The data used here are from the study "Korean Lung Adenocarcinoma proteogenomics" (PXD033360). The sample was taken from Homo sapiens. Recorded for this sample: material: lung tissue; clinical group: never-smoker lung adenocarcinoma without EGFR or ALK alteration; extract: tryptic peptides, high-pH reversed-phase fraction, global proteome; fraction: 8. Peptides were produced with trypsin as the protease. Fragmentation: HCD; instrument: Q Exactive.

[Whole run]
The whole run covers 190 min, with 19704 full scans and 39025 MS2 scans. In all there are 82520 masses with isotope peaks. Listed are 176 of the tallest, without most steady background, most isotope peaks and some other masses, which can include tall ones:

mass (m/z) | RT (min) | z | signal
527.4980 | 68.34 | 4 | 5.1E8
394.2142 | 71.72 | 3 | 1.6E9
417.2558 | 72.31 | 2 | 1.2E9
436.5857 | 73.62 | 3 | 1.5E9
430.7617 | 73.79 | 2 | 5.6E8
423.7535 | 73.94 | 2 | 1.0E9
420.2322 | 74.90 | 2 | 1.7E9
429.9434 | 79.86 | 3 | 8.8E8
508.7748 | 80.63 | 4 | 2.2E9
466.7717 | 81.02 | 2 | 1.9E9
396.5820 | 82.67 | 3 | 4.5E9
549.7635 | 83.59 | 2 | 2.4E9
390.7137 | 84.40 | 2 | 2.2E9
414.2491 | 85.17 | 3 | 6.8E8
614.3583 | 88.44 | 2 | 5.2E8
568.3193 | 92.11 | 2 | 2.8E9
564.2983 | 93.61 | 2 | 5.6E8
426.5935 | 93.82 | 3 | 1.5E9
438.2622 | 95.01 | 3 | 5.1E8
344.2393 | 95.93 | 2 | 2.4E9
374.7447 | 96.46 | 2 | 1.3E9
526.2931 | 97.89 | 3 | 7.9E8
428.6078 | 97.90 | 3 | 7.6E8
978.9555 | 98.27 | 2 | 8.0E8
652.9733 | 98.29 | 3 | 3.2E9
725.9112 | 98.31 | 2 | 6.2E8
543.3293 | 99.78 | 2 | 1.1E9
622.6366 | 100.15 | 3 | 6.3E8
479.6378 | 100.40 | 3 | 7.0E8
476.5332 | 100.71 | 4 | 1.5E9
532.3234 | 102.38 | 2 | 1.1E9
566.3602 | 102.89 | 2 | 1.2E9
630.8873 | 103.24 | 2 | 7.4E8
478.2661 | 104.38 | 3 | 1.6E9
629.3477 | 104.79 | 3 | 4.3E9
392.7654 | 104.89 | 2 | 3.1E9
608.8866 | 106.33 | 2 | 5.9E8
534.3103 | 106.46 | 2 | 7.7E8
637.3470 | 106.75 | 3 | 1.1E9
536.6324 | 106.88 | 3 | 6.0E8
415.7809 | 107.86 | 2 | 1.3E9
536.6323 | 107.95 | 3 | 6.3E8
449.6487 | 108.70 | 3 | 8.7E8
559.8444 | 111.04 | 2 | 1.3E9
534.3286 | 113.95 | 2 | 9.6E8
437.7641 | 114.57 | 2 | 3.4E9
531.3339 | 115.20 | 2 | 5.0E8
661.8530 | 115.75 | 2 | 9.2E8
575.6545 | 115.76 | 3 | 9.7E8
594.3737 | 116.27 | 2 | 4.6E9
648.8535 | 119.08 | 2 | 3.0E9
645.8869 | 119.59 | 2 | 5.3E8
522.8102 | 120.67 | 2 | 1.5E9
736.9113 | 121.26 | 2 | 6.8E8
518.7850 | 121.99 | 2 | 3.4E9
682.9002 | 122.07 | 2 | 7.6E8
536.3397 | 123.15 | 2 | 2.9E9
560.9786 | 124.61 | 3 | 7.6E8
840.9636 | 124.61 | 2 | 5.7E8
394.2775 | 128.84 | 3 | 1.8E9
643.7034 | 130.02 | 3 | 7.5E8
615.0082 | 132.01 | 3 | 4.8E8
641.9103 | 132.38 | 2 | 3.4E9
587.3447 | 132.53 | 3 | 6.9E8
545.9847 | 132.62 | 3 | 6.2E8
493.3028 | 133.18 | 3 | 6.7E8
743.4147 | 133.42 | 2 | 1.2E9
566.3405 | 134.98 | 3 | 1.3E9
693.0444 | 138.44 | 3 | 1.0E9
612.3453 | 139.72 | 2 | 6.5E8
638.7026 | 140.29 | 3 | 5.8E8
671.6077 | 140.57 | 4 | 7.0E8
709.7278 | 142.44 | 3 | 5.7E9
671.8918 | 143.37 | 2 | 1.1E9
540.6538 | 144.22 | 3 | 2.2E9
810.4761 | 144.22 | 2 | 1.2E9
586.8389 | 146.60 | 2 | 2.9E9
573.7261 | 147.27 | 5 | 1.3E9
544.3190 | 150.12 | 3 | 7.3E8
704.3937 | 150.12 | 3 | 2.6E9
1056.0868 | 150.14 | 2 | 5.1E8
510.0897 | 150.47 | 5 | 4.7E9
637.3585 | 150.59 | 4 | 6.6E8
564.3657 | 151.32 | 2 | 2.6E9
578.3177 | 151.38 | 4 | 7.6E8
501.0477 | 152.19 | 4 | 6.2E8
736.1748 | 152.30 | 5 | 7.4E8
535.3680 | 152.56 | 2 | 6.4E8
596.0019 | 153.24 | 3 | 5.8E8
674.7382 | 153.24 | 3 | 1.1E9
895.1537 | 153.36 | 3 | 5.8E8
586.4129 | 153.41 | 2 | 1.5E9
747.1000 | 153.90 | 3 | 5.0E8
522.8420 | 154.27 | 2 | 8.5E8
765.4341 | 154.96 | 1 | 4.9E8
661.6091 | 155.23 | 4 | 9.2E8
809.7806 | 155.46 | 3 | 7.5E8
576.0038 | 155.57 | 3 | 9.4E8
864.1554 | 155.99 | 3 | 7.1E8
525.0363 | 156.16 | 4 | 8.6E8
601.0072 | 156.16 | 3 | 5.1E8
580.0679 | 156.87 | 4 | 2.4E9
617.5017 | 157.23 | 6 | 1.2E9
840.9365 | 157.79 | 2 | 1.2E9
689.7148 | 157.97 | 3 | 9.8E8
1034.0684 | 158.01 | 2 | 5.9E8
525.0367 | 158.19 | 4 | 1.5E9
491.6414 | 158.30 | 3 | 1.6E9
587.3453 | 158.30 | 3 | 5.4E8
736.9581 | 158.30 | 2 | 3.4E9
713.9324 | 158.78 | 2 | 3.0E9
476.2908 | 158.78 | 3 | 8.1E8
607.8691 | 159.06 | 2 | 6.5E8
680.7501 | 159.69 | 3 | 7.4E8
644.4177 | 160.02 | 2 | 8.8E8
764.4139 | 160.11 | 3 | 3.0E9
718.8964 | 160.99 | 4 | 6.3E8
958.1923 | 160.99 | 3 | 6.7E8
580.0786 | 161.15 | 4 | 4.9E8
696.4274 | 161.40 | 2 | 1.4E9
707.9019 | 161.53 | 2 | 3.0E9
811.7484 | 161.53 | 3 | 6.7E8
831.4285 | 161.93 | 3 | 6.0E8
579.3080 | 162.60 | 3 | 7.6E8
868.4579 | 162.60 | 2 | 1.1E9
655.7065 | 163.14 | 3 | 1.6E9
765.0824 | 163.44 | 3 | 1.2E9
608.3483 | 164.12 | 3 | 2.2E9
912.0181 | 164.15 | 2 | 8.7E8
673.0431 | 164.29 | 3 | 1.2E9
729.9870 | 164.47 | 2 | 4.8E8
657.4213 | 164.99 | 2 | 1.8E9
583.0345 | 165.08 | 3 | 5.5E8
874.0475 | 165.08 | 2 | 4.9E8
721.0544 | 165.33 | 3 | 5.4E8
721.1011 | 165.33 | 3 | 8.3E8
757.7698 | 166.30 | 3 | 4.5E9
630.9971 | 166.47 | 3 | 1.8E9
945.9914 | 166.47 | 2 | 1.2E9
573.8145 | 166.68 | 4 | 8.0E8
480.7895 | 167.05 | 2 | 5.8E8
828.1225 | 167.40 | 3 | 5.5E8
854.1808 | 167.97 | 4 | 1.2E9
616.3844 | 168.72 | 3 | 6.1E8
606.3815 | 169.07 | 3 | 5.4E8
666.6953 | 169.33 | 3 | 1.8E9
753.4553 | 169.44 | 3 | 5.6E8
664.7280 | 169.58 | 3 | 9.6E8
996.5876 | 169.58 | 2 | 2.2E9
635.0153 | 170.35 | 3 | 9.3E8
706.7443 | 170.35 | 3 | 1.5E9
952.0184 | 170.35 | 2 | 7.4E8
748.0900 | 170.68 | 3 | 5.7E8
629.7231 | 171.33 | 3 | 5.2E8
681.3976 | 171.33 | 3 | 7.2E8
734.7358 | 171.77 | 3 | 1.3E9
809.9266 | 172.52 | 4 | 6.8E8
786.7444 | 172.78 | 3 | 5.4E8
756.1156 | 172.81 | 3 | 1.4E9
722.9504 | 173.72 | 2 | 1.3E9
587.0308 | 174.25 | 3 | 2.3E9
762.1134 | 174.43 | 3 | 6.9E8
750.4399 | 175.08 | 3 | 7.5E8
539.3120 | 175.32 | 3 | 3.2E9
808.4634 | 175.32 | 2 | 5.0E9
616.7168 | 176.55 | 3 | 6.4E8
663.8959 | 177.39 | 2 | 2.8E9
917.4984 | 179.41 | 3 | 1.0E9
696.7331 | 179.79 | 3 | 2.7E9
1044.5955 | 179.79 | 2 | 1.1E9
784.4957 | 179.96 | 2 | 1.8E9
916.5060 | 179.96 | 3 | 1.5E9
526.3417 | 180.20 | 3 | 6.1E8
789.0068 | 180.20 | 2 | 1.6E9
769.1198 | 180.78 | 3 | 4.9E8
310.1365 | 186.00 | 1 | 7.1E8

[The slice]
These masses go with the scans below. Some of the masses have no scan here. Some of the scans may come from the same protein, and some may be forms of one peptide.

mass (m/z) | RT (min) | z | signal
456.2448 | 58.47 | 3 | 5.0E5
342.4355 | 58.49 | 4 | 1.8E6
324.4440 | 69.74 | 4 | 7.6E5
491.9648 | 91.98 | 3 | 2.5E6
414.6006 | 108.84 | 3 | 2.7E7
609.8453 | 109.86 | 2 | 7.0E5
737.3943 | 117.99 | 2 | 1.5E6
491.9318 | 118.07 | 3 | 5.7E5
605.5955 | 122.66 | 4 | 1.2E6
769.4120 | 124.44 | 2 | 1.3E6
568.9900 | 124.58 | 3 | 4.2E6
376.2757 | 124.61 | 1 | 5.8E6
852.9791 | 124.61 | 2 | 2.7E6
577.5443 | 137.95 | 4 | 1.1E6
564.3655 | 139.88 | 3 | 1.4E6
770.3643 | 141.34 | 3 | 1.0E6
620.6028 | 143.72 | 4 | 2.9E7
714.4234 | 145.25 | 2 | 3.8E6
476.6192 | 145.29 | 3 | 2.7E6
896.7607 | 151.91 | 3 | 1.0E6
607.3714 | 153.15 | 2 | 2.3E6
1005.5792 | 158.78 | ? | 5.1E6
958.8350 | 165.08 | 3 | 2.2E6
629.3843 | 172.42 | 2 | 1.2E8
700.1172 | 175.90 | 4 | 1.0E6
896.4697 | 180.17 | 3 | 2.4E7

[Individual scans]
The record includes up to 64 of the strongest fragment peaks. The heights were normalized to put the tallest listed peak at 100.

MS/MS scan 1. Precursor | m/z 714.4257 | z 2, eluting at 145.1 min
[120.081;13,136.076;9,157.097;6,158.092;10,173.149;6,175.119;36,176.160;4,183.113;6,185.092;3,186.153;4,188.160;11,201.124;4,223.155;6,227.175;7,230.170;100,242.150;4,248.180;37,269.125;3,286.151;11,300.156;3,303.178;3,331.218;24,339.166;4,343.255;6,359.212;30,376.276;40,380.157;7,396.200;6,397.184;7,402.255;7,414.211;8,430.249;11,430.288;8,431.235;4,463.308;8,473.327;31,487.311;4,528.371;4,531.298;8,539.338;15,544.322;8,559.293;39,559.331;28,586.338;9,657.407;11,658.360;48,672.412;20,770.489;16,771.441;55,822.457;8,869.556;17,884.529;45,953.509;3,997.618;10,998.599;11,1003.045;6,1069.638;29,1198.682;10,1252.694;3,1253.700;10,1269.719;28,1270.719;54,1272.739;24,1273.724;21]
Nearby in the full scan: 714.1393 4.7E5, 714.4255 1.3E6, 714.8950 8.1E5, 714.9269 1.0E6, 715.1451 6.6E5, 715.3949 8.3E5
Peptide matches:
* [TMT6plex]-EAEVLLLQQR | 99%
Peak labels: 175.119 y1+ | 303.178 y2+ | 431.235 y3+ | 544.322 y4+ | 657.407 y5+ | 770.489 y6+ | 869.556 y7+ | 998.599 y8+ | 1069.638 y9+ | 359.212 b1+ | 430.249 b2+ | 559.293 b3+ | 658.360 b4+ | 771.441 b5+ | 884.529 b6+ | 997.618 b7+ | 158.092 y1-NH3+ | 286.151 y2-NH3+ | 414.211 y3-NH3+ | 331.218 a1+ | 402.255 a2+ | 531.298 a3+ | 227.175 int LL | 242.150 int LQ | 300.156 int AEV | 230.170 tag ion

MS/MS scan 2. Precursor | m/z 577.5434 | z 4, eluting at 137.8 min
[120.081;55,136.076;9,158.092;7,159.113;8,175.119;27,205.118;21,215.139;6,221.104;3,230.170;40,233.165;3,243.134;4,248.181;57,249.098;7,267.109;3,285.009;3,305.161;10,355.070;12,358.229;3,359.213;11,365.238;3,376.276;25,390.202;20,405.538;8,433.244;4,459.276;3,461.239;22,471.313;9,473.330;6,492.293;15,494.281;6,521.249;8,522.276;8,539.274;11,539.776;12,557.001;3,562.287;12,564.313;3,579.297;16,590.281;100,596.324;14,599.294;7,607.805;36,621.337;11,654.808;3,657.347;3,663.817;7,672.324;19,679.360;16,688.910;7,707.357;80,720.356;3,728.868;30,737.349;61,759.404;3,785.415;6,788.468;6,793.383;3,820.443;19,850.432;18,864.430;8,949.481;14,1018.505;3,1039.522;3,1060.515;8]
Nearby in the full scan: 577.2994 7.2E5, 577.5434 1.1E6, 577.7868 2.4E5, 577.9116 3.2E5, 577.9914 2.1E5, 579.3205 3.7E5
Peptide matches:
* [TMT6plex]-C[Carbamidomethyl]AEFILEHGRNEEGIFR as its M+1 isotope | 99%
Peak labels: 175.119 y1+ | 492.293 y4+ | 621.337 y5+ | 864.430 y7+ | 539.274 y9++ | 607.805 y10++ | 405.538 y10+++ | 672.324 y11++ | 728.868 y12++ | 785.415 y13++ | 390.202 b1+ | 461.239 b2+ | 590.281 b3+ | 737.349 b4+ | 850.432 b5+ | 158.092 y1-NH3+ | 305.161 y2-NH3+ | 1060.515 y9-NH3+ | 599.294 y10-NH3++ | 663.817 y11-NH3++ | 720.356 y12-NH3++ | 433.244 a2+ | 562.287 a3+ | 215.139 int LE-CO | 243.134 int LE | 249.098 int EH-H2O | 267.109 int EH | 120.081 Imm-F | 230.170 tag ion | 539.776 y9++ M+1

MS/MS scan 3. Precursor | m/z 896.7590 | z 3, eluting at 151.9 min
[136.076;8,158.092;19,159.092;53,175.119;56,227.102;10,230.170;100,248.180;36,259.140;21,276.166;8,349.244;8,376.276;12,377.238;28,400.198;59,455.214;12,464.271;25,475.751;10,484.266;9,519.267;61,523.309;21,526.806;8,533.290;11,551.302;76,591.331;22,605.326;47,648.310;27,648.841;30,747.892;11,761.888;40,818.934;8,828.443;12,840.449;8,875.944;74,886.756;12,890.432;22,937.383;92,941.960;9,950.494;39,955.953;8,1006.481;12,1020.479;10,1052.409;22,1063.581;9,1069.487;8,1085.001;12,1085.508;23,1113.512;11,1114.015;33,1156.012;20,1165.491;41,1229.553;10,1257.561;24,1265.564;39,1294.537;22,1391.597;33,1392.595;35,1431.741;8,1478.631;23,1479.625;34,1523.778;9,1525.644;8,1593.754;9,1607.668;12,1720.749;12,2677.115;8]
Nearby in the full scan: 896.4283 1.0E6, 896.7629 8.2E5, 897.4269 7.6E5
Peptide matches:
* [TMT6plex]-FSSPYRIESPELDC[Carbamidomethyl]EEGWTR as its M+1 isotope | 99%
Peak labels: 175.119 y1+ | 276.166 y2+ | 519.267 y4+ | 648.310 y5+ | 937.383 y7+ | 1052.409 y8+ | 1165.491 y9+ | 1294.537 y10+ | 1391.597 y11+ | 1478.631 y12+ | 1607.668 y13+ | 1720.749 y14+ | 1156.012 y19++ | 377.238 b1+ | 464.271 b2+ | 551.302 b3+ | 484.266 b6++ | 605.326 b8++ | 648.841 b9++ | 761.888 b11++ | 875.944 b13++ | 955.953 b14++ | 1020.479 b15++ | 1085.001 b16++ | 1113.512 b17++ | 158.092 y1-NH3+ | 259.140 y2-NH3+ | 533.290 b3-H2O+ | 950.494 b6-NH3+ | 475.751 b6-NH3++ | 1063.581 b7-NH3+ | 349.244 a1+ | 523.309 a3+ | 890.432 precursor-H2O+++ | 227.102 int PE | 455.214 int PELD | 136.076 Imm-Y | 159.092 Imm-W | 230.170 tag ion | 1085.508 b16++ M+1 | 1114.015 b17++ M+1 | 1392.595 y11+ M+1 | 1479.625 y12+ M+1

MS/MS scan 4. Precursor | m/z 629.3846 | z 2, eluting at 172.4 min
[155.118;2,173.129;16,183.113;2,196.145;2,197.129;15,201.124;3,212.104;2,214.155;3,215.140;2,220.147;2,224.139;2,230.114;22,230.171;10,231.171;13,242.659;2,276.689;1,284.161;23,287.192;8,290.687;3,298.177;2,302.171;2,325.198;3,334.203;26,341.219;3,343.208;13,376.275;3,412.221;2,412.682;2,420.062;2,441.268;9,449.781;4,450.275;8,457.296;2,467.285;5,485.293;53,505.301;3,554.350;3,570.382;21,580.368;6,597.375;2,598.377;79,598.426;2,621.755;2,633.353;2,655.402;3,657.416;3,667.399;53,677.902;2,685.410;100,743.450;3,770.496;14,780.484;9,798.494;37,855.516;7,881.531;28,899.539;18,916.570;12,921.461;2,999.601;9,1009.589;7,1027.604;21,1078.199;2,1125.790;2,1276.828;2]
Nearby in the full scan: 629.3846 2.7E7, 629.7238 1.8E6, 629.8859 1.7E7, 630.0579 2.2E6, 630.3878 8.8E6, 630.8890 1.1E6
Peptide matches:
* [TMT6plex]-GPTISLTQIV | 99%
Peak labels: 231.171 y2+ | 287.192 b1+ | 485.293 b3+ | 598.377 b4+ | 685.410 b5+ | 798.494 b6+ | 899.539 b7+ | 1027.604 b8+ | 341.219 y3-H2O+ | 467.285 b3-H2O+ | 580.368 b4-H2O+ | 667.399 b5-H2O+ | 780.484 b6-H2O+ | 881.531 b7-H2O+ | 1009.589 b8-H2O+ | 457.296 a3+ | 570.382 a4+ | 657.416 a5+ | 770.496 a6+ | 999.601 a8+ | 173.129 int IS-CO | 183.113 int IS-H2O | 197.129 int TI-H2O | 201.124 int IS | 212.104 int TQ-H2O | 215.140 int TI | 230.114 int TQ | 284.161 int TIS-H2O | 302.171 int TIS | 230.171 tag ion

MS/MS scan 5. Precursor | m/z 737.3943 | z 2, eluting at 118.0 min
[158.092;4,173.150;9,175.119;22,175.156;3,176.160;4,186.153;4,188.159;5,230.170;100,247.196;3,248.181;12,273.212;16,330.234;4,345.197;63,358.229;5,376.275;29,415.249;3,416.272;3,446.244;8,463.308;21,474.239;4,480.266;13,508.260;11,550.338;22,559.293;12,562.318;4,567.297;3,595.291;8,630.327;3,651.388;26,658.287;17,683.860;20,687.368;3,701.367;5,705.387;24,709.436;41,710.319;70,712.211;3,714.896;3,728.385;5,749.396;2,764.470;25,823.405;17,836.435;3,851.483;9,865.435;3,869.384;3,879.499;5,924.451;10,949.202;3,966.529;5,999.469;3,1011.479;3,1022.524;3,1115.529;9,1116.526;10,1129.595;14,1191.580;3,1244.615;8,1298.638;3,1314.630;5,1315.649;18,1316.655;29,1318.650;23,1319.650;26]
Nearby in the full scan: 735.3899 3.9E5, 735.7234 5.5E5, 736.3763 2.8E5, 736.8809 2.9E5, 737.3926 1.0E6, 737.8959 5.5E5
Peptide matches:
* [TMT6plex]-DYSDITSSK[TMT6plex] | 99%
Peak labels: 376.275 y1+ | 463.308 y2+ | 550.338 y3+ | 651.388 y4+ | 764.470 y5+ | 879.499 y6+ | 966.529 y7+ | 1129.595 y8+ | 345.197 b1+ | 508.260 b2+ | 595.291 b3+ | 710.319 b4+ | 823.405 b5+ | 924.451 b6+ | 1011.479 b7+ | 480.266 a2+ | 567.297 a3+ | 728.385 precursor-H2O++ | 230.170 tag ion

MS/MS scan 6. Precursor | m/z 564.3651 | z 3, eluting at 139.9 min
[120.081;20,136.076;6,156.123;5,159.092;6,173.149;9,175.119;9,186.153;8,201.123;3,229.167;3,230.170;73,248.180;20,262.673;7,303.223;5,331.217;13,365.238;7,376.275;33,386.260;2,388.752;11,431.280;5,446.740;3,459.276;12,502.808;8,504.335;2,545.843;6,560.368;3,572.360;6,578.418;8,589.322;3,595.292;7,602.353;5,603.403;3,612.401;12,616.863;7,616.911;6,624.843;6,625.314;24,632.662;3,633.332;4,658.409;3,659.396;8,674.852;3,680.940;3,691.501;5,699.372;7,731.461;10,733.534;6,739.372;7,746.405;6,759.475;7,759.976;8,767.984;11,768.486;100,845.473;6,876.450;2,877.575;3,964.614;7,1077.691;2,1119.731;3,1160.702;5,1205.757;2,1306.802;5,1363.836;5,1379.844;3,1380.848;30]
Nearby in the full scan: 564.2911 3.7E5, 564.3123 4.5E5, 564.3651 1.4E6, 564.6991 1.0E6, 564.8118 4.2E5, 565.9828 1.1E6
Peptide matches:
* [TMT6plex]-TQLSWLK[TMT6plex]K[TMT6plex] | 99%
Peak labels: 376.275 y1+ | 733.534 y2+ | 1119.731 y5+ | 560.368 y5++ | 616.911 y6++ | 680.940 y7++ | 331.217 b1+ | 459.276 b2+ | 572.360 b3+ | 659.396 b4+ | 845.473 b5+ | 658.409 b7++ | 303.223 a1+ | 431.280 a2+ | 159.092 Imm-W | 230.170 tag ion

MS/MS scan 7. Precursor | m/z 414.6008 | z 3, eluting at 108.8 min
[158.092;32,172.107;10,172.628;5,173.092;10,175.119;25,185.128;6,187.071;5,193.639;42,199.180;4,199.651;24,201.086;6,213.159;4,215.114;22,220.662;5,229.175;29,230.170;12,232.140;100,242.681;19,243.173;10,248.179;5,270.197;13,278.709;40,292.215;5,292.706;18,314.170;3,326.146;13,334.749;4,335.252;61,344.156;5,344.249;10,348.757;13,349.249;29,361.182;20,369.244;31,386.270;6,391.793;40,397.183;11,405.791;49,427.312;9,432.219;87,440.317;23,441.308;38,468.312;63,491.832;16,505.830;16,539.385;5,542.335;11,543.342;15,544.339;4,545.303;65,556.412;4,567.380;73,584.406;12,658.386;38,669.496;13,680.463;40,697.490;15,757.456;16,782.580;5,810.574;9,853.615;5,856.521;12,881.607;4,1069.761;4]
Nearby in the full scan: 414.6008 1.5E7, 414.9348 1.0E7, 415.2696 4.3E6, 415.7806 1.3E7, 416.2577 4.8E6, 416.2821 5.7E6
Peptide matches:
* [TMT6plex]-RVVLLAEGR | 99%
Peak labels: 175.119 y1+ | 232.140 y2+ | 361.182 y3+ | 432.219 y4+ | 545.303 y5+ | 658.386 y6+ | 757.456 y7+ | 856.521 y8+ | 386.270 b1+ | 193.639 b1++ | 243.173 b2++ | 584.406 b3+ | 292.706 b3++ | 697.490 b4+ | 349.249 b4++ | 810.574 b5+ | 405.791 b5++ | 881.607 b6+ | 441.308 b6++ | 505.830 b7++ | 158.092 y1-NH3+ | 215.114 y2-NH3+ | 344.156 y3-NH3+ | 468.312 b2-NH3+ | 567.380 b3-NH3+ | 680.463 b4-NH3+ | 556.412 a3+ | 669.496 a4+ | 782.580 a5+ | 853.615 a6+ | 173.092 int AE-CO | 185.128 int LA | 187.071 int EG | 201.086 int AE | 213.159 int VL | 314.170 int LAE | 230.170 tag ion

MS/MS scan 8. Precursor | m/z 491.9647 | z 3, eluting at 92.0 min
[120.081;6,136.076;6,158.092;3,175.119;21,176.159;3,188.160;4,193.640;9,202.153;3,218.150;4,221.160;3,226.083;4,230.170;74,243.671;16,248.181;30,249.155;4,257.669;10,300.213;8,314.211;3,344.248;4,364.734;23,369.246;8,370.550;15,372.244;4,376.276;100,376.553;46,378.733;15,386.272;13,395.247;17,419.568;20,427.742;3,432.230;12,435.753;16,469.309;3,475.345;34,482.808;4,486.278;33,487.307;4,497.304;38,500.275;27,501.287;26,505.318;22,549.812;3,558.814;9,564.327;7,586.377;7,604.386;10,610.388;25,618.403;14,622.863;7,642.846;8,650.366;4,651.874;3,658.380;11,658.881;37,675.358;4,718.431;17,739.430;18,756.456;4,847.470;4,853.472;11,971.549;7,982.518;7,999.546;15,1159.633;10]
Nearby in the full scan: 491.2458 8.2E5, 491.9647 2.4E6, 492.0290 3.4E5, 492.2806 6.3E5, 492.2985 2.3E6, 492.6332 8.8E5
Peptide matches:
* [TMT6plex]-RQLENEVK[TMT6plex] | 99%
Peak labels: 376.276 y1+ | 475.345 y2+ | 604.386 y3+ | 718.431 y4+ | 847.470 y5+ | 386.272 b1+ | 193.640 b1++ | 257.669 b2++ | 314.211 b3++ | 756.456 b4+ | 378.733 b4++ | 435.753 b5++ | 999.546 b6+ | 500.275 b6++ | 549.812 b7++ | 586.377 y3-H2O+ | 497.304 b2-NH3+ | 249.155 b2-NH3++ | 610.388 b3-NH3+ | 739.430 b4-NH3+ | 853.472 b5-NH3+ | 982.518 b6-NH3+ | 971.549 a6+ | 230.170 tag ion

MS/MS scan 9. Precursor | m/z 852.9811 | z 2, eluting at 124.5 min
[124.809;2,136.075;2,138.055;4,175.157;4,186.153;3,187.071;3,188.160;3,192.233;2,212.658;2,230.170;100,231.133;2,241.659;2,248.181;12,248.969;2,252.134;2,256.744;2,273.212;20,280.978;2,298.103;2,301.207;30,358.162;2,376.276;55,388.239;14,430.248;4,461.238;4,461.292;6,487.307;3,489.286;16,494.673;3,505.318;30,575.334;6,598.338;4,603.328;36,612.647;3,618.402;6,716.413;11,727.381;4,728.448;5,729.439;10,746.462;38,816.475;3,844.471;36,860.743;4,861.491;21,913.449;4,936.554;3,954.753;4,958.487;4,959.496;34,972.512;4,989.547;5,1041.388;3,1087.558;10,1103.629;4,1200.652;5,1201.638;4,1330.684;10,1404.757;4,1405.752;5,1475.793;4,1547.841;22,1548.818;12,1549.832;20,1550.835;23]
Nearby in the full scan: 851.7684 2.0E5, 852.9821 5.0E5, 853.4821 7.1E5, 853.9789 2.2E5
Peptide matches:
* [TMT6plex]-ASTNLQDQLEK[TMT6plex] | 99%
Peak labels: 376.276 y1+ | 505.318 y2+ | 618.402 y3+ | 746.462 y4+ | 861.491 y5+ | 989.547 y6+ | 1404.757 y10+ | 301.207 b1+ | 388.239 b2+ | 489.286 b3+ | 603.328 b4+ | 716.413 b5+ | 844.471 b6+ | 959.496 b7+ | 1087.558 b8+ | 1200.652 b9+ | 487.307 y2-H2O+ | 728.448 y4-H2O+ | 729.439 y4-NH3+ | 972.512 y6-NH3+ | 273.212 a1+ | 461.292 a3+ | 575.334 a4+ | 816.475 a6+ | 230.170 tag ion | 1405.752 y10+ M+1

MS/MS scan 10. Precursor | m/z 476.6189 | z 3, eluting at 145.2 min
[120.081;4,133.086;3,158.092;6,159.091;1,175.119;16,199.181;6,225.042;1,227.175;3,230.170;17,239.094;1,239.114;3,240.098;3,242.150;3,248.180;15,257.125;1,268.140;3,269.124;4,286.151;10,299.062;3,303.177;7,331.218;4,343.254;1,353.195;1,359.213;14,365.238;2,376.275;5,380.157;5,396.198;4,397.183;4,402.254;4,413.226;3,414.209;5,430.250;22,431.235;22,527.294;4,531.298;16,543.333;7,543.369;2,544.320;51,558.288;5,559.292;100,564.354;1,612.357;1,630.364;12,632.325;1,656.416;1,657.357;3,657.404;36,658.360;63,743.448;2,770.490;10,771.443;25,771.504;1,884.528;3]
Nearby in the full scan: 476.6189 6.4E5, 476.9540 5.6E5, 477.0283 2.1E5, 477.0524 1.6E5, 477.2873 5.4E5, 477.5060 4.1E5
The same neutral mass as scan 1, at another charge and at about the same time. Recurring here: scan 1's b5+, b6+, y1+, y2+, y3+, y4+, y5+ and y6+.
Peptide matches:
* [TMT6plex]-EAEVLLLQQR | 99%
Peak labels: 175.119 y1+ | 303.177 y2+ | 431.235 y3+ | 544.320 y4+ | 657.404 y5+ | 770.490 y6+ | 359.213 b1+ | 430.250 b2+ | 559.292 b3+ | 658.360 b4+ | 771.443 b5+ | 884.528 b6+ | 158.092 y1-NH3+ | 286.151 y2-NH3+ | 413.226 y3-H2O+ | 414.209 y3-NH3+ | 527.294 y4-NH3+ | 331.218 a1+ | 402.254 a2+ | 531.298 a3+ | 630.364 a4+ | 743.448 a5+ | 199.181 int LL-CO | 227.175 int LL | 242.150 int LQ | 257.125 int QQ | 230.170 tag ion

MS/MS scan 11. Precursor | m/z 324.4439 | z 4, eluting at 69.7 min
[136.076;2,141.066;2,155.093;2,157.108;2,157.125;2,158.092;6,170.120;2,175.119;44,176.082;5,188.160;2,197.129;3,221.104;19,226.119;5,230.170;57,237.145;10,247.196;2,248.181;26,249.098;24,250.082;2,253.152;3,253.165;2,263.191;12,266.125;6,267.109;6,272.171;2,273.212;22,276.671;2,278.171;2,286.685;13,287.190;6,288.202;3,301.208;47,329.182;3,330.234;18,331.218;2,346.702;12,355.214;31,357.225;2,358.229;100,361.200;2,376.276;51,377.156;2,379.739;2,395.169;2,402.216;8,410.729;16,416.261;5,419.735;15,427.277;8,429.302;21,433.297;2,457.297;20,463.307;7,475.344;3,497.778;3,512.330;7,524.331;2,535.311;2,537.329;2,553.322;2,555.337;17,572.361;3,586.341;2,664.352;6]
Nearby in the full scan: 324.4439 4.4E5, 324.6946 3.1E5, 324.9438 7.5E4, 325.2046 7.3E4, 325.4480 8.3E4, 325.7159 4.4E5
Peptide matches:
* [TMT6plex]-AGVEHQLRR | 99%
Peak labels: 175.119 y1+ | 331.218 y2+ | 572.361 y4+ | 286.685 y4++ | 355.214 y5++ | 237.145 y5+++ | 419.735 y6++ | 497.778 y8++ | 301.208 b1+ | 358.229 b2+ | 457.297 b3+ | 586.341 b4+ | 157.108 y1-H2O+ | 158.092 y1-NH3+ | 427.277 y3-NH3+ | 555.337 y4-NH3+ | 278.171 y4-NH3++ | 346.702 y5-NH3++ | 410.729 y6-H2O++ | 273.212 a1+ | 330.234 a2+ | 429.302 a3+ | 249.098 int EH-H2O | 266.125 int HQ | 267.109 int EH | 377.156 int EHQ-H2O | 395.169 int EHQ | 535.311 int HQLR | 230.170 tag ion

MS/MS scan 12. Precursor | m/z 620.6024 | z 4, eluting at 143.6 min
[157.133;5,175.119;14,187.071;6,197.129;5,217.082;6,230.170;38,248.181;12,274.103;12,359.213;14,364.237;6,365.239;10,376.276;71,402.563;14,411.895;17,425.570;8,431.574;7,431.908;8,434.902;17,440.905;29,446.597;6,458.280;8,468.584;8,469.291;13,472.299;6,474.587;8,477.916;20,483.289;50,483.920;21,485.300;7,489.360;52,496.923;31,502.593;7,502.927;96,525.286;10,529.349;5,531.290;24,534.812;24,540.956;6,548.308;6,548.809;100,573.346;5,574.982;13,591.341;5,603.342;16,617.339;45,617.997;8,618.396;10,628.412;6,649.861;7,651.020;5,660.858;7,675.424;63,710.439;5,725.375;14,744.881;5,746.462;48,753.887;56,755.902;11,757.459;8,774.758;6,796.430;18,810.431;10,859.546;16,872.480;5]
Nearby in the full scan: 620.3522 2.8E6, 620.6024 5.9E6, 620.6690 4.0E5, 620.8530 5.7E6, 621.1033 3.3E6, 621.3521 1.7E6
Peptide matches:
* [TMT6plex]-EVLRIEPDRAQADEVLQLR | 90%
Peak labels: 175.119 y1+ | 529.349 y4+ | 628.412 y5+ | 757.459 y6+ | 872.480 y7+ | 649.861 y11++ | 755.902 y13++ | 359.213 b1+ | 458.280 b2+ | 364.237 b4++ | 485.300 b6++ | 591.341 b8++ | 446.597 b9+++ | 574.982 b13+++ | 617.997 b14+++ | 651.020 b15+++ | 710.439 b4-NH3+ | 230.170 tag ion

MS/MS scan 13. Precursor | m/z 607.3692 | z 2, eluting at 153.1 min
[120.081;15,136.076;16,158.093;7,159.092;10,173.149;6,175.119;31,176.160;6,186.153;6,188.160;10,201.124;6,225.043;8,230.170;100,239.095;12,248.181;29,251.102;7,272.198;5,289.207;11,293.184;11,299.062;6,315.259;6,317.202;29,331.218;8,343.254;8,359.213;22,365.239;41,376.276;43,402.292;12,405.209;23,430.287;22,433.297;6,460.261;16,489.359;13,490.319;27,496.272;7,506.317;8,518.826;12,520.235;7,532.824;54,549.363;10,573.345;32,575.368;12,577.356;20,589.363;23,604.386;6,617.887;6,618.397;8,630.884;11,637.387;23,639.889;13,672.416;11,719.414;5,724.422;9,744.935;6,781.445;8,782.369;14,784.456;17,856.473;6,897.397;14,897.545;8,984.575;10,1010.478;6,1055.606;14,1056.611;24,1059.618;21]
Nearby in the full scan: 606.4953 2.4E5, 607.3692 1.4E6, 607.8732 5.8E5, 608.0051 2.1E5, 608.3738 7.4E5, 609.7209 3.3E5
Peptide matches:
* [TMT6plex]-SLFFGGK[TMT6plex] | 99%
Peak labels: 376.276 y1+ | 433.297 y2+ | 490.319 y3+ | 637.387 y4+ | 784.456 y5+ | 897.545 y6+ | 317.202 b1+ | 430.287 b2+ | 577.356 b3+ | 724.422 b4+ | 781.445 b5+ | 289.207 a1+ | 402.292 a2+ | 549.363 a3+ | 120.081 Imm-F | 230.170 tag ion

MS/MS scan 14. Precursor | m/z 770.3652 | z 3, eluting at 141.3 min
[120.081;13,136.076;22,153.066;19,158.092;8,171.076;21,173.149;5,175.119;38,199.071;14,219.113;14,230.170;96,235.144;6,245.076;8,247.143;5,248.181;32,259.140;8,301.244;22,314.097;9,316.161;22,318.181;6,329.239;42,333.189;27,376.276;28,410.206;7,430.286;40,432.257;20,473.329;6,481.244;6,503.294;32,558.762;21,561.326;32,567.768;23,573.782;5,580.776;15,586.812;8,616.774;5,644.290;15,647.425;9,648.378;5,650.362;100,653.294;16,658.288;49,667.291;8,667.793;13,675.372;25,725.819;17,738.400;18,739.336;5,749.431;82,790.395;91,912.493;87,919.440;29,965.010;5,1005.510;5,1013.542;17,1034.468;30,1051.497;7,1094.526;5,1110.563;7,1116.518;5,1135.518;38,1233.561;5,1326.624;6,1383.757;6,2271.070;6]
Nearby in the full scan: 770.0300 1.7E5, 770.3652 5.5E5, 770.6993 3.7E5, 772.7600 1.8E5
Peptide matches:
* [TMT6plex]-VTMNDEDM[Oxidation]DTYVFAVGTR | 90%
Peak labels: 175.119 y1+ | 333.189 y3+ | 432.257 y4+ | 503.294 y5+ | 650.362 y6+ | 749.431 y7+ | 912.493 y8+ | 1013.542 y9+ | 329.239 b1+ | 430.286 b2+ | 561.326 b3+ | 675.372 b4+ | 790.395 b5+ | 919.440 b6+ | 1034.468 b7+ | 158.092 y1-NH3+ | 259.140 y2-NH3+ | 316.161 y3-NH3+ | 1110.563 y10-H2O+ | 301.244 a1+ | 219.113 int FA | 245.076 int DE | 247.143 int VF | 318.181 int VFA | 410.206 int YVF | 481.244 int YVFA | 120.081 Imm-F | 136.076 Imm-Y | 230.170 tag ion

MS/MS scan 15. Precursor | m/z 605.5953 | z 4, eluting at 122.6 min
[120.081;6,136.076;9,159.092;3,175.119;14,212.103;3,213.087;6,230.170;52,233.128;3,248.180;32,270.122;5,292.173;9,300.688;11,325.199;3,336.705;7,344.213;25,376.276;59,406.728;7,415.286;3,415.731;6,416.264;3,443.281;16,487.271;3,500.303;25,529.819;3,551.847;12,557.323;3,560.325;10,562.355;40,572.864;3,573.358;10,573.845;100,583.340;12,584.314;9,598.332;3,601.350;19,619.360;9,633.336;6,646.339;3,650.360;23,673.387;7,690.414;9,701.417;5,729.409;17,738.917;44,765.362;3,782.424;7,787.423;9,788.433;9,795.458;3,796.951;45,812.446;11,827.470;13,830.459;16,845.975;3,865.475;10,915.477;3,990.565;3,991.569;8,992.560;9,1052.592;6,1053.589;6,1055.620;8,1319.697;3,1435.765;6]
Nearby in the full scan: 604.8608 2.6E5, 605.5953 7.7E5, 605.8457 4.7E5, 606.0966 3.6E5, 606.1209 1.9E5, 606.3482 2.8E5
Peptide matches:
* [TMT6plex]-NVGTQTLPARPLDHQWK[TMT6plex] | 99%
Peak labels: 376.276 y1+ | 562.355 y2+ | 690.414 y3+ | 827.470 y4+ | 738.917 y10++ | 795.458 y11++ | 845.975 y12++ | 344.213 b1+ | 443.281 b2+ | 500.303 b3+ | 601.350 b4+ | 729.409 b5+ | 830.459 b6+ | 796.951 b13++ | 865.475 b14++ | 673.387 y3-NH3+ | 583.340 b4-H2O+ | 812.446 b6-H2O+ | 788.433 b13-NH3++ | 415.286 a2+ | 573.358 a4+ | 701.417 a5+ | 325.199 int PAR | 650.360 int PARPLD | 159.092 Imm-W | 230.170 tag ion

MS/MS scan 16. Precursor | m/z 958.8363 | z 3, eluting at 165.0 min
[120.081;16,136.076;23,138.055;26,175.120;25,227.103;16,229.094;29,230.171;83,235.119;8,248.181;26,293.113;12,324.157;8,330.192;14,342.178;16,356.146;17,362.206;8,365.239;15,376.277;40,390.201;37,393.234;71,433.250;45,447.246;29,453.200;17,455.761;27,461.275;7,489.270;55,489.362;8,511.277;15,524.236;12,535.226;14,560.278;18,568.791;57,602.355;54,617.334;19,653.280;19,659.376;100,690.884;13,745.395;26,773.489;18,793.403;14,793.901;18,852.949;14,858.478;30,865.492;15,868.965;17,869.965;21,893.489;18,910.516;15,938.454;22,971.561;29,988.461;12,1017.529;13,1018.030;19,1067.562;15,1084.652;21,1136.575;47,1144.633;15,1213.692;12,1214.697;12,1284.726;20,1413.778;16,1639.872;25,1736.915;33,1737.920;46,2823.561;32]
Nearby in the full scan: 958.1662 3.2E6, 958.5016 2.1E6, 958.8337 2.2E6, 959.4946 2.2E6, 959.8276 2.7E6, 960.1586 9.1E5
Peptide matches:
* [TMT6plex]-C[Carbamidomethyl]VLGPHQDPPEEAELLLQNLQSR as its M+2 isotope | 99%
Peak labels: 175.120 y1+ | 617.334 y5+ | 745.395 y6+ | 858.478 y7+ | 971.561 y8+ | 1084.652 y9+ | 1213.692 y10+ | 1284.726 y11+ | 1413.778 y12+ | 1639.872 y14+ | 1736.915 y15+ | 868.965 y15++ | 390.201 b1+ | 489.270 b2+ | 602.355 b3+ | 659.376 b4+ | 893.489 b6+ | 447.246 b6++ | 511.277 b7++ | 1136.575 b8+ | 568.791 b8++ | 560.278 b8-NH3++ | 362.206 a1+ | 461.275 a2+ | 865.492 a6+ | 227.103 int PE | 235.119 int PH | 324.157 int PPE | 356.146 int PEE | 453.200 int PPEE | 524.236 int PPEEA | 653.280 int PPEEAE | 230.171 tag ion | 1214.697 y10+ M+1 | 1737.920 y15+ M+1

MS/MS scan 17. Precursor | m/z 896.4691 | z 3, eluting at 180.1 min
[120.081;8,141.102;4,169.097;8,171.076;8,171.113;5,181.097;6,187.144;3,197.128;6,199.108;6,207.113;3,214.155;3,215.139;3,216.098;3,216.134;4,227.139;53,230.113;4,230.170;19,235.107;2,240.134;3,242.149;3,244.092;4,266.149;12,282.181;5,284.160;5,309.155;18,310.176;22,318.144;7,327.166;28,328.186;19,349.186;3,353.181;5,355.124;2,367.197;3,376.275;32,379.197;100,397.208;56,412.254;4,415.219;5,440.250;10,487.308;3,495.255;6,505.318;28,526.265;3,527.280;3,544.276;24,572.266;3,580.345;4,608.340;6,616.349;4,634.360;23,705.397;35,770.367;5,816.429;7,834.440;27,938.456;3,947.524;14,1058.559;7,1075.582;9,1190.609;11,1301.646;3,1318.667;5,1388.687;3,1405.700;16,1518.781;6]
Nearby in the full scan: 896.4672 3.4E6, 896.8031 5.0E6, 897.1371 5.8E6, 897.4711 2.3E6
Peptide matches:
* [Acetyl]-ALTSFLPAPTQLSQDQLEAEEK[TMT6plex] | 99%
Peak labels: 376.275 y1+ | 505.318 y2+ | 634.360 y3+ | 705.397 y4+ | 834.440 y5+ | 947.524 y6+ | 1075.582 y7+ | 1190.609 y8+ | 1318.667 y9+ | 1405.700 y10+ | 1518.781 y11+ | 227.139 b2+ | 328.186 b3+ | 415.219 b4+ | 487.308 y2-H2O+ | 616.349 y3-H2O+ | 816.429 y5-H2O+ | 1058.559 y7-NH3+ | 1301.646 y9-NH3+ | 310.176 b3-H2O+ | 397.208 b4-H2O+ | 544.276 b5-H2O+ | 141.102 int PA-CO | 169.097 int PA | 171.113 int PT-CO | 181.097 int PT-H2O | 187.144 int LT-CO | 197.128 int LT-H2O | 199.108 int PT | 207.113 int SF-CO | 214.155 int QL-CO | 215.139 int LT | 216.098 int SQ | 230.113 int TQ | 235.107 int SF | 242.149 int QL | 244.092 int QD | 266.149 int PAP | 282.181 int LPA | 309.155 int PTQ-H2O | 327.166 int PTQ | 367.197 int PAPT | 440.250 int PTQL | 495.255 int PAPTQ | 527.280 int PTQLS | 608.340 int PAPTQL | 120.081 Imm-F | 230.170 tag ion

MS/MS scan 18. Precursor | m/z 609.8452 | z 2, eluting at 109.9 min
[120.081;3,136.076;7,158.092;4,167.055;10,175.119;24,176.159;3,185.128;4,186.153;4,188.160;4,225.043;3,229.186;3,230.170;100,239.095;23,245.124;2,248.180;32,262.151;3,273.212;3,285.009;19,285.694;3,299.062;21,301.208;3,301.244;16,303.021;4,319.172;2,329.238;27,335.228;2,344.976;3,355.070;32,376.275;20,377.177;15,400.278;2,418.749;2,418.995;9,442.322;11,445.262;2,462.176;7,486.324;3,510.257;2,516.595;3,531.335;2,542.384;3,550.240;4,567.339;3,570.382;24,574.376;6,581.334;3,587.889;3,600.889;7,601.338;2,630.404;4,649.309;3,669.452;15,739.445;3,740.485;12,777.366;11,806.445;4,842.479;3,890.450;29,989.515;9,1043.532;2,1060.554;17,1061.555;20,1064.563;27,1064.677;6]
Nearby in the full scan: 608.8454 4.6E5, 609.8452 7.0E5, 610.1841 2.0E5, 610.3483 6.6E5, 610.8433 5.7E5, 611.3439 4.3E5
Peptide matches:
* [TMT6plex]-VIQVAC[Carbamidomethyl]GSR | 99%
Peak labels: 175.119 y1+ | 262.151 y2+ | 319.172 y3+ | 550.240 y5+ | 649.309 y6+ | 777.366 y7+ | 890.450 y8+ | 329.238 b1+ | 442.322 b2+ | 570.382 b3+ | 669.452 b4+ | 740.485 b5+ | 158.092 y1-NH3+ | 245.124 y2-NH3+ | 462.176 y4-NH3+ | 301.244 a1+ | 542.384 a3+ | 230.170 tag ion

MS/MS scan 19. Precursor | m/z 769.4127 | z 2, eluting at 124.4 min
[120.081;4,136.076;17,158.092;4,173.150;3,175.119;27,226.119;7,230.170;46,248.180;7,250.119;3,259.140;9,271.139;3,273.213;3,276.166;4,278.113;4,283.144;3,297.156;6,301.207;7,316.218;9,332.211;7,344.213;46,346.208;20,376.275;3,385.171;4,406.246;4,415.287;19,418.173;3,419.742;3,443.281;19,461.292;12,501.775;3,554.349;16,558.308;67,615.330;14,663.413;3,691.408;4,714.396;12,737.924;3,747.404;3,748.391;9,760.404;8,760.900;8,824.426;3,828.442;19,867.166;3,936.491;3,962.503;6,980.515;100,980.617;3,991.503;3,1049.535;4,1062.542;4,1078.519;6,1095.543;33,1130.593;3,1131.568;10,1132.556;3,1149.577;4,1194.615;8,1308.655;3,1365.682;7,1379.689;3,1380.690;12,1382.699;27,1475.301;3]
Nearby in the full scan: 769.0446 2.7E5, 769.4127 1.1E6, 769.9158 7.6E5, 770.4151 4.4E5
Peptide matches:
* [TMT6plex]-NVDGVNYASITR | 99%
Peak labels: 175.119 y1+ | 276.166 y2+ | 824.426 y7+ | 980.515 y9+ | 1095.543 y10+ | 1194.615 y11+ | 344.213 b1+ | 443.281 b2+ | 558.308 b3+ | 615.330 b4+ | 714.396 b5+ | 828.442 b6+ | 991.503 b7+ | 1062.542 b8+ | 1149.577 b9+ | 158.092 y1-NH3+ | 259.140 y2-NH3+ | 962.503 y9-H2O+ | 1078.519 y10-NH3+ | 1131.568 b9-H2O+ | 1132.556 b9-NH3+ | 316.218 a1+ | 415.287 a2+ | 760.404 precursor-H2O++ | 760.900 precursor-NH3++ | 250.119 int NY-CO | 271.139 int GVN | 278.113 int NY | 136.076 Imm-Y | 230.170 tag ion

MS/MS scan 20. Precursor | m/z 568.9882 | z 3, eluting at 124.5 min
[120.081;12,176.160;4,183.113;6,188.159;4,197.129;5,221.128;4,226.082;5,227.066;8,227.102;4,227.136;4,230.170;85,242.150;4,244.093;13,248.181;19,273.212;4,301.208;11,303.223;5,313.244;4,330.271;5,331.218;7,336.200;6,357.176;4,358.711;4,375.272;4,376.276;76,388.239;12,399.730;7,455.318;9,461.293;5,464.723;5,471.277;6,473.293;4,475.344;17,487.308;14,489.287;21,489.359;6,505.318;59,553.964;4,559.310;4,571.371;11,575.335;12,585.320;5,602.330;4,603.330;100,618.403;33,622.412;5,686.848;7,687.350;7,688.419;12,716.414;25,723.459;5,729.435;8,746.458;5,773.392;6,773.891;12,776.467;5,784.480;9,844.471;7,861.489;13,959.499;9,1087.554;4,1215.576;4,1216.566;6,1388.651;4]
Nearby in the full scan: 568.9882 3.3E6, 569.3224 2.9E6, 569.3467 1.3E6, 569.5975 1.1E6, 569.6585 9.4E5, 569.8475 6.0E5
Same neutral mass as scan 9, at another charge and at about the same time. Shared peaks include that scan's b6+, b7+, b8+, y1+, y2+, y3+, y4+ and y5+.
Peptide matches:
* [TMT6plex]-ASTNLQDQLEK[TMT6plex] | 99%
Peak labels: 376.276 y1+ | 505.318 y2+ | 618.403 y3+ | 746.458 y4+ | 861.489 y5+ | 301.208 b1+ | 388.239 b2+ | 489.287 b3+ | 603.330 b4+ | 716.414 b5+ | 844.471 b6+ | 959.499 b7+ | 1087.554 b8+ | 487.308 y2-H2O+ | 729.435 y4-NH3+ | 471.277 b3-H2O+ | 585.320 b4-H2O+ | 273.212 a1+ | 461.293 a3+ | 575.335 a4+ | 688.419 a5+ | 242.150 int LQ | 244.093 int QD | 357.176 int LQD | 230.170 tag ion

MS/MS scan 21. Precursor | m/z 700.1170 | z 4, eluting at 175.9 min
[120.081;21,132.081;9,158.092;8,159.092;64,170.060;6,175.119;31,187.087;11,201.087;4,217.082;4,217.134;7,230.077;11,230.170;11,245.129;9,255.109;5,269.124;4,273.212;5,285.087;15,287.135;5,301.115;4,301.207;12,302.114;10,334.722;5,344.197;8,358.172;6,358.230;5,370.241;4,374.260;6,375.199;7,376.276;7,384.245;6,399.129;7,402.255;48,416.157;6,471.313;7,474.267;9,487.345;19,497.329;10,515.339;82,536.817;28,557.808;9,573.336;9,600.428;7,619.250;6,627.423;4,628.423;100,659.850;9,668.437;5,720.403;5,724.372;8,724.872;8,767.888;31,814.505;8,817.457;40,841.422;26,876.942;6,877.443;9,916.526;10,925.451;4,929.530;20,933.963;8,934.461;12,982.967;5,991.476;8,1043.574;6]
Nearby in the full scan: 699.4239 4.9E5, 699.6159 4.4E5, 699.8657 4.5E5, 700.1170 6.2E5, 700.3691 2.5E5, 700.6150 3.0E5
Peptide matches:
* [TMT6plex]-ATILWDNAFSEMDRVPFVVAER as its M+2 isotope | 99%
Peak labels: 175.119 y1+ | 375.199 y3+ | 474.267 y4+ | 573.336 y5+ | 720.403 y6+ | 817.457 y7+ | 916.526 y8+ | 536.817 y9++ | 659.850 y11++ | 724.372 y12++ | 767.888 y13++ | 841.422 y14++ | 876.942 y15++ | 933.963 y16++ | 991.476 y17++ | 301.207 b1+ | 402.255 b2+ | 515.339 b3+ | 628.423 b4+ | 814.505 b5+ | 929.530 b6+ | 1043.574 b7+ | 158.092 y1-NH3+ | 287.135 y2-NH3+ | 358.172 y3-NH3+ | 925.451 y16-NH3++ | 982.967 y17-NH3++ | 384.245 b2-H2O+ | 497.329 b3-H2O+ | 273.212 a1+ | 374.260 a2+ | 487.345 a3+ | 600.428 a4+ | 201.087 int AE | 217.082 int SE | 217.134 int PF-CO | 230.077 int DN | 245.129 int PF | 301.115 int DNA | 302.114 int WD | 344.197 int VPF | 416.157 int WDN | 120.081 Imm-F | 159.092 Imm-W | 230.170 tag ion | 724.872 y12++ M+1 | 877.443 y15++ M+1 | 934.461 y16++ M+1

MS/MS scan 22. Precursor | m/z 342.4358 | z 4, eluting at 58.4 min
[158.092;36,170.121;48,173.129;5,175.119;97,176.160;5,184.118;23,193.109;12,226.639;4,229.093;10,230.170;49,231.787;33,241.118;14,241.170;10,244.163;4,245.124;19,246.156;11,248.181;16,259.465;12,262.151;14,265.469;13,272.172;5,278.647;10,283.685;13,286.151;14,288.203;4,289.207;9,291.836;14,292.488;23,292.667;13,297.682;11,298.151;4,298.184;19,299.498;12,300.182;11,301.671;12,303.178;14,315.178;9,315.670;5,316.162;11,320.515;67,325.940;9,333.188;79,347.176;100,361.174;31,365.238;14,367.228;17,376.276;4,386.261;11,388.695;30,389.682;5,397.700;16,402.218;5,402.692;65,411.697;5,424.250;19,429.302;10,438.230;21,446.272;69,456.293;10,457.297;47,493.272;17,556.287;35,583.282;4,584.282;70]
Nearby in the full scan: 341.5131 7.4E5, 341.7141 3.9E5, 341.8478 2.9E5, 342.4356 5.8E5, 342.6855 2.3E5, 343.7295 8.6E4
Peptide matches:
* [TMT6plex]-HGC[Carbamidomethyl]HTVIASR | 99%
Peak labels: 175.119 y1+ | 262.151 y2+ | 333.188 y3+ | 446.272 y4+ | 367.228 b1+ | 184.118 b1++ | 424.250 b2+ | 584.282 b3+ | 361.174 b4++ | 241.118 b4+++ | 411.697 b5++ | 158.092 y1-NH3+ | 245.124 y2-NH3+ | 315.178 y3-H2O+ | 316.162 y3-NH3+ | 402.692 b5-H2O++ | 556.287 a3+ | 230.170 tag ion

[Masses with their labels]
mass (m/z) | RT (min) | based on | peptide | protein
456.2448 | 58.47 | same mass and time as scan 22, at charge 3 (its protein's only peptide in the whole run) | [TMT6plex]-HGC[Carbamidomethyl]HTVIASR | DECR2 (rests on one peptide)
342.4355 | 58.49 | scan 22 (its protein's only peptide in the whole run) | [TMT6plex]-HGC[Carbamidomethyl]HTVIASR | DECR2 (rests on one peptide)
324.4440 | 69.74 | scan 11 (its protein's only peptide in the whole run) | [TMT6plex]-AGVEHQLRR | AURKA (rests on one peptide)
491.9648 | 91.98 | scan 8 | [TMT6plex]-RQLENEVK[TMT6plex] | PPL
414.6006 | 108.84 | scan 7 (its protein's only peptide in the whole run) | [TMT6plex]-RVVLLAEGR | AHCYL1 (rests on one peptide)
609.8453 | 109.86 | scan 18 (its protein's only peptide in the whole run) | [TMT6plex]-VIQVAC[Carbamidomethyl]GSR | HERC2 (rests on one peptide)
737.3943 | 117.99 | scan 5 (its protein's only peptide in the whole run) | [TMT6plex]-DYSDITSSK[TMT6plex] | GTF2E2 (rests on one peptide)
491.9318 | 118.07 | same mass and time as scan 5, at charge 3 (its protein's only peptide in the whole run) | [TMT6plex]-DYSDITSSK[TMT6plex] | GTF2E2 (rests on one peptide)
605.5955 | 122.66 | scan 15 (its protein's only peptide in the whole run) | [TMT6plex]-NVGTQTLPARPLDHQWK[TMT6plex] | CDC42BPG (rests on one peptide)
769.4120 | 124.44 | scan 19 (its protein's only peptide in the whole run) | [TMT6plex]-NVDGVNYASITR | CTSZ (rests on one peptide)
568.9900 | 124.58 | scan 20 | [TMT6plex]-ASTNLQDQLEK[TMT6plex] | STAU2
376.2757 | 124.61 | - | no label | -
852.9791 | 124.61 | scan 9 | [TMT6plex]-ASTNLQDQLEK[TMT6plex] | STAU2
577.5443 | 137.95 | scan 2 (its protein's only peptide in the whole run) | [TMT6plex]-C[Carbamidomethyl]AEFILEHGRNEEGIFR as its M+1 isotope | ARHGAP25 (rests on one peptide)
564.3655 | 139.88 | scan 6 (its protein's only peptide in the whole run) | [TMT6plex]-TQLSWLK[TMT6plex]K[TMT6plex] | ACP5 (rests on one peptide)
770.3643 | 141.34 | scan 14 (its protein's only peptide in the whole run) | [TMT6plex]-VTMNDEDM[Oxidation]DTYVFAVGTR | CCDC47 (rests on one peptide)
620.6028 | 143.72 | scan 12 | [TMT6plex]-EVLRIEPDRAQADEVLQLR | PPL
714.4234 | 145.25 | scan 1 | [TMT6plex]-EAEVLLLQQR | PPL
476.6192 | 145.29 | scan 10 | [TMT6plex]-EAEVLLLQQR | PPL
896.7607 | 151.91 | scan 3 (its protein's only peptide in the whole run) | [TMT6plex]-FSSPYRIESPELDC[Carbamidomethyl]EEGWTR as its M+1 isotope | IFIT2 (rests on one peptide)
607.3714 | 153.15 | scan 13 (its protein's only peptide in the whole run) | [TMT6plex]-SLFFGGK[TMT6plex] | ANKZF1 (rests on one peptide)
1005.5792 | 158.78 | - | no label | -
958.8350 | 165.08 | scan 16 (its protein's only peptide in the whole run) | [TMT6plex]-C[Carbamidomethyl]VLGPHQDPPEEAELLLQNLQSR as its M+2 isotope | ANKZF1 (rests on one peptide)
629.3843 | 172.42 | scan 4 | [TMT6plex]-GPTISLTQIV | ATP6AP1
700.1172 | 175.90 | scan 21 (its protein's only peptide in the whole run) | [TMT6plex]-ATILWDNAFSEMDRVPFVVAER as its M+2 isotope | STAT6 (rests on one peptide)
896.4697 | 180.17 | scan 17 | [Acetyl]-ALTSFLPAPTQLSQDQLEAEEK[TMT6plex] | SNW1

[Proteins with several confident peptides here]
- Scans 1, 8, 10 and 12: 3 peptides of Periplakin (PPL, O60437). These scans cover residues 907-914, 996-1014 and 1028-1037 of its 1756 residues.
- Scans 13 and 16: 2 peptides of tRNA endonuclease ANKZF1 (ANKZF1, Q9H8Y5). These scans cover residues 180-202 and 304-310 of its 726 residues.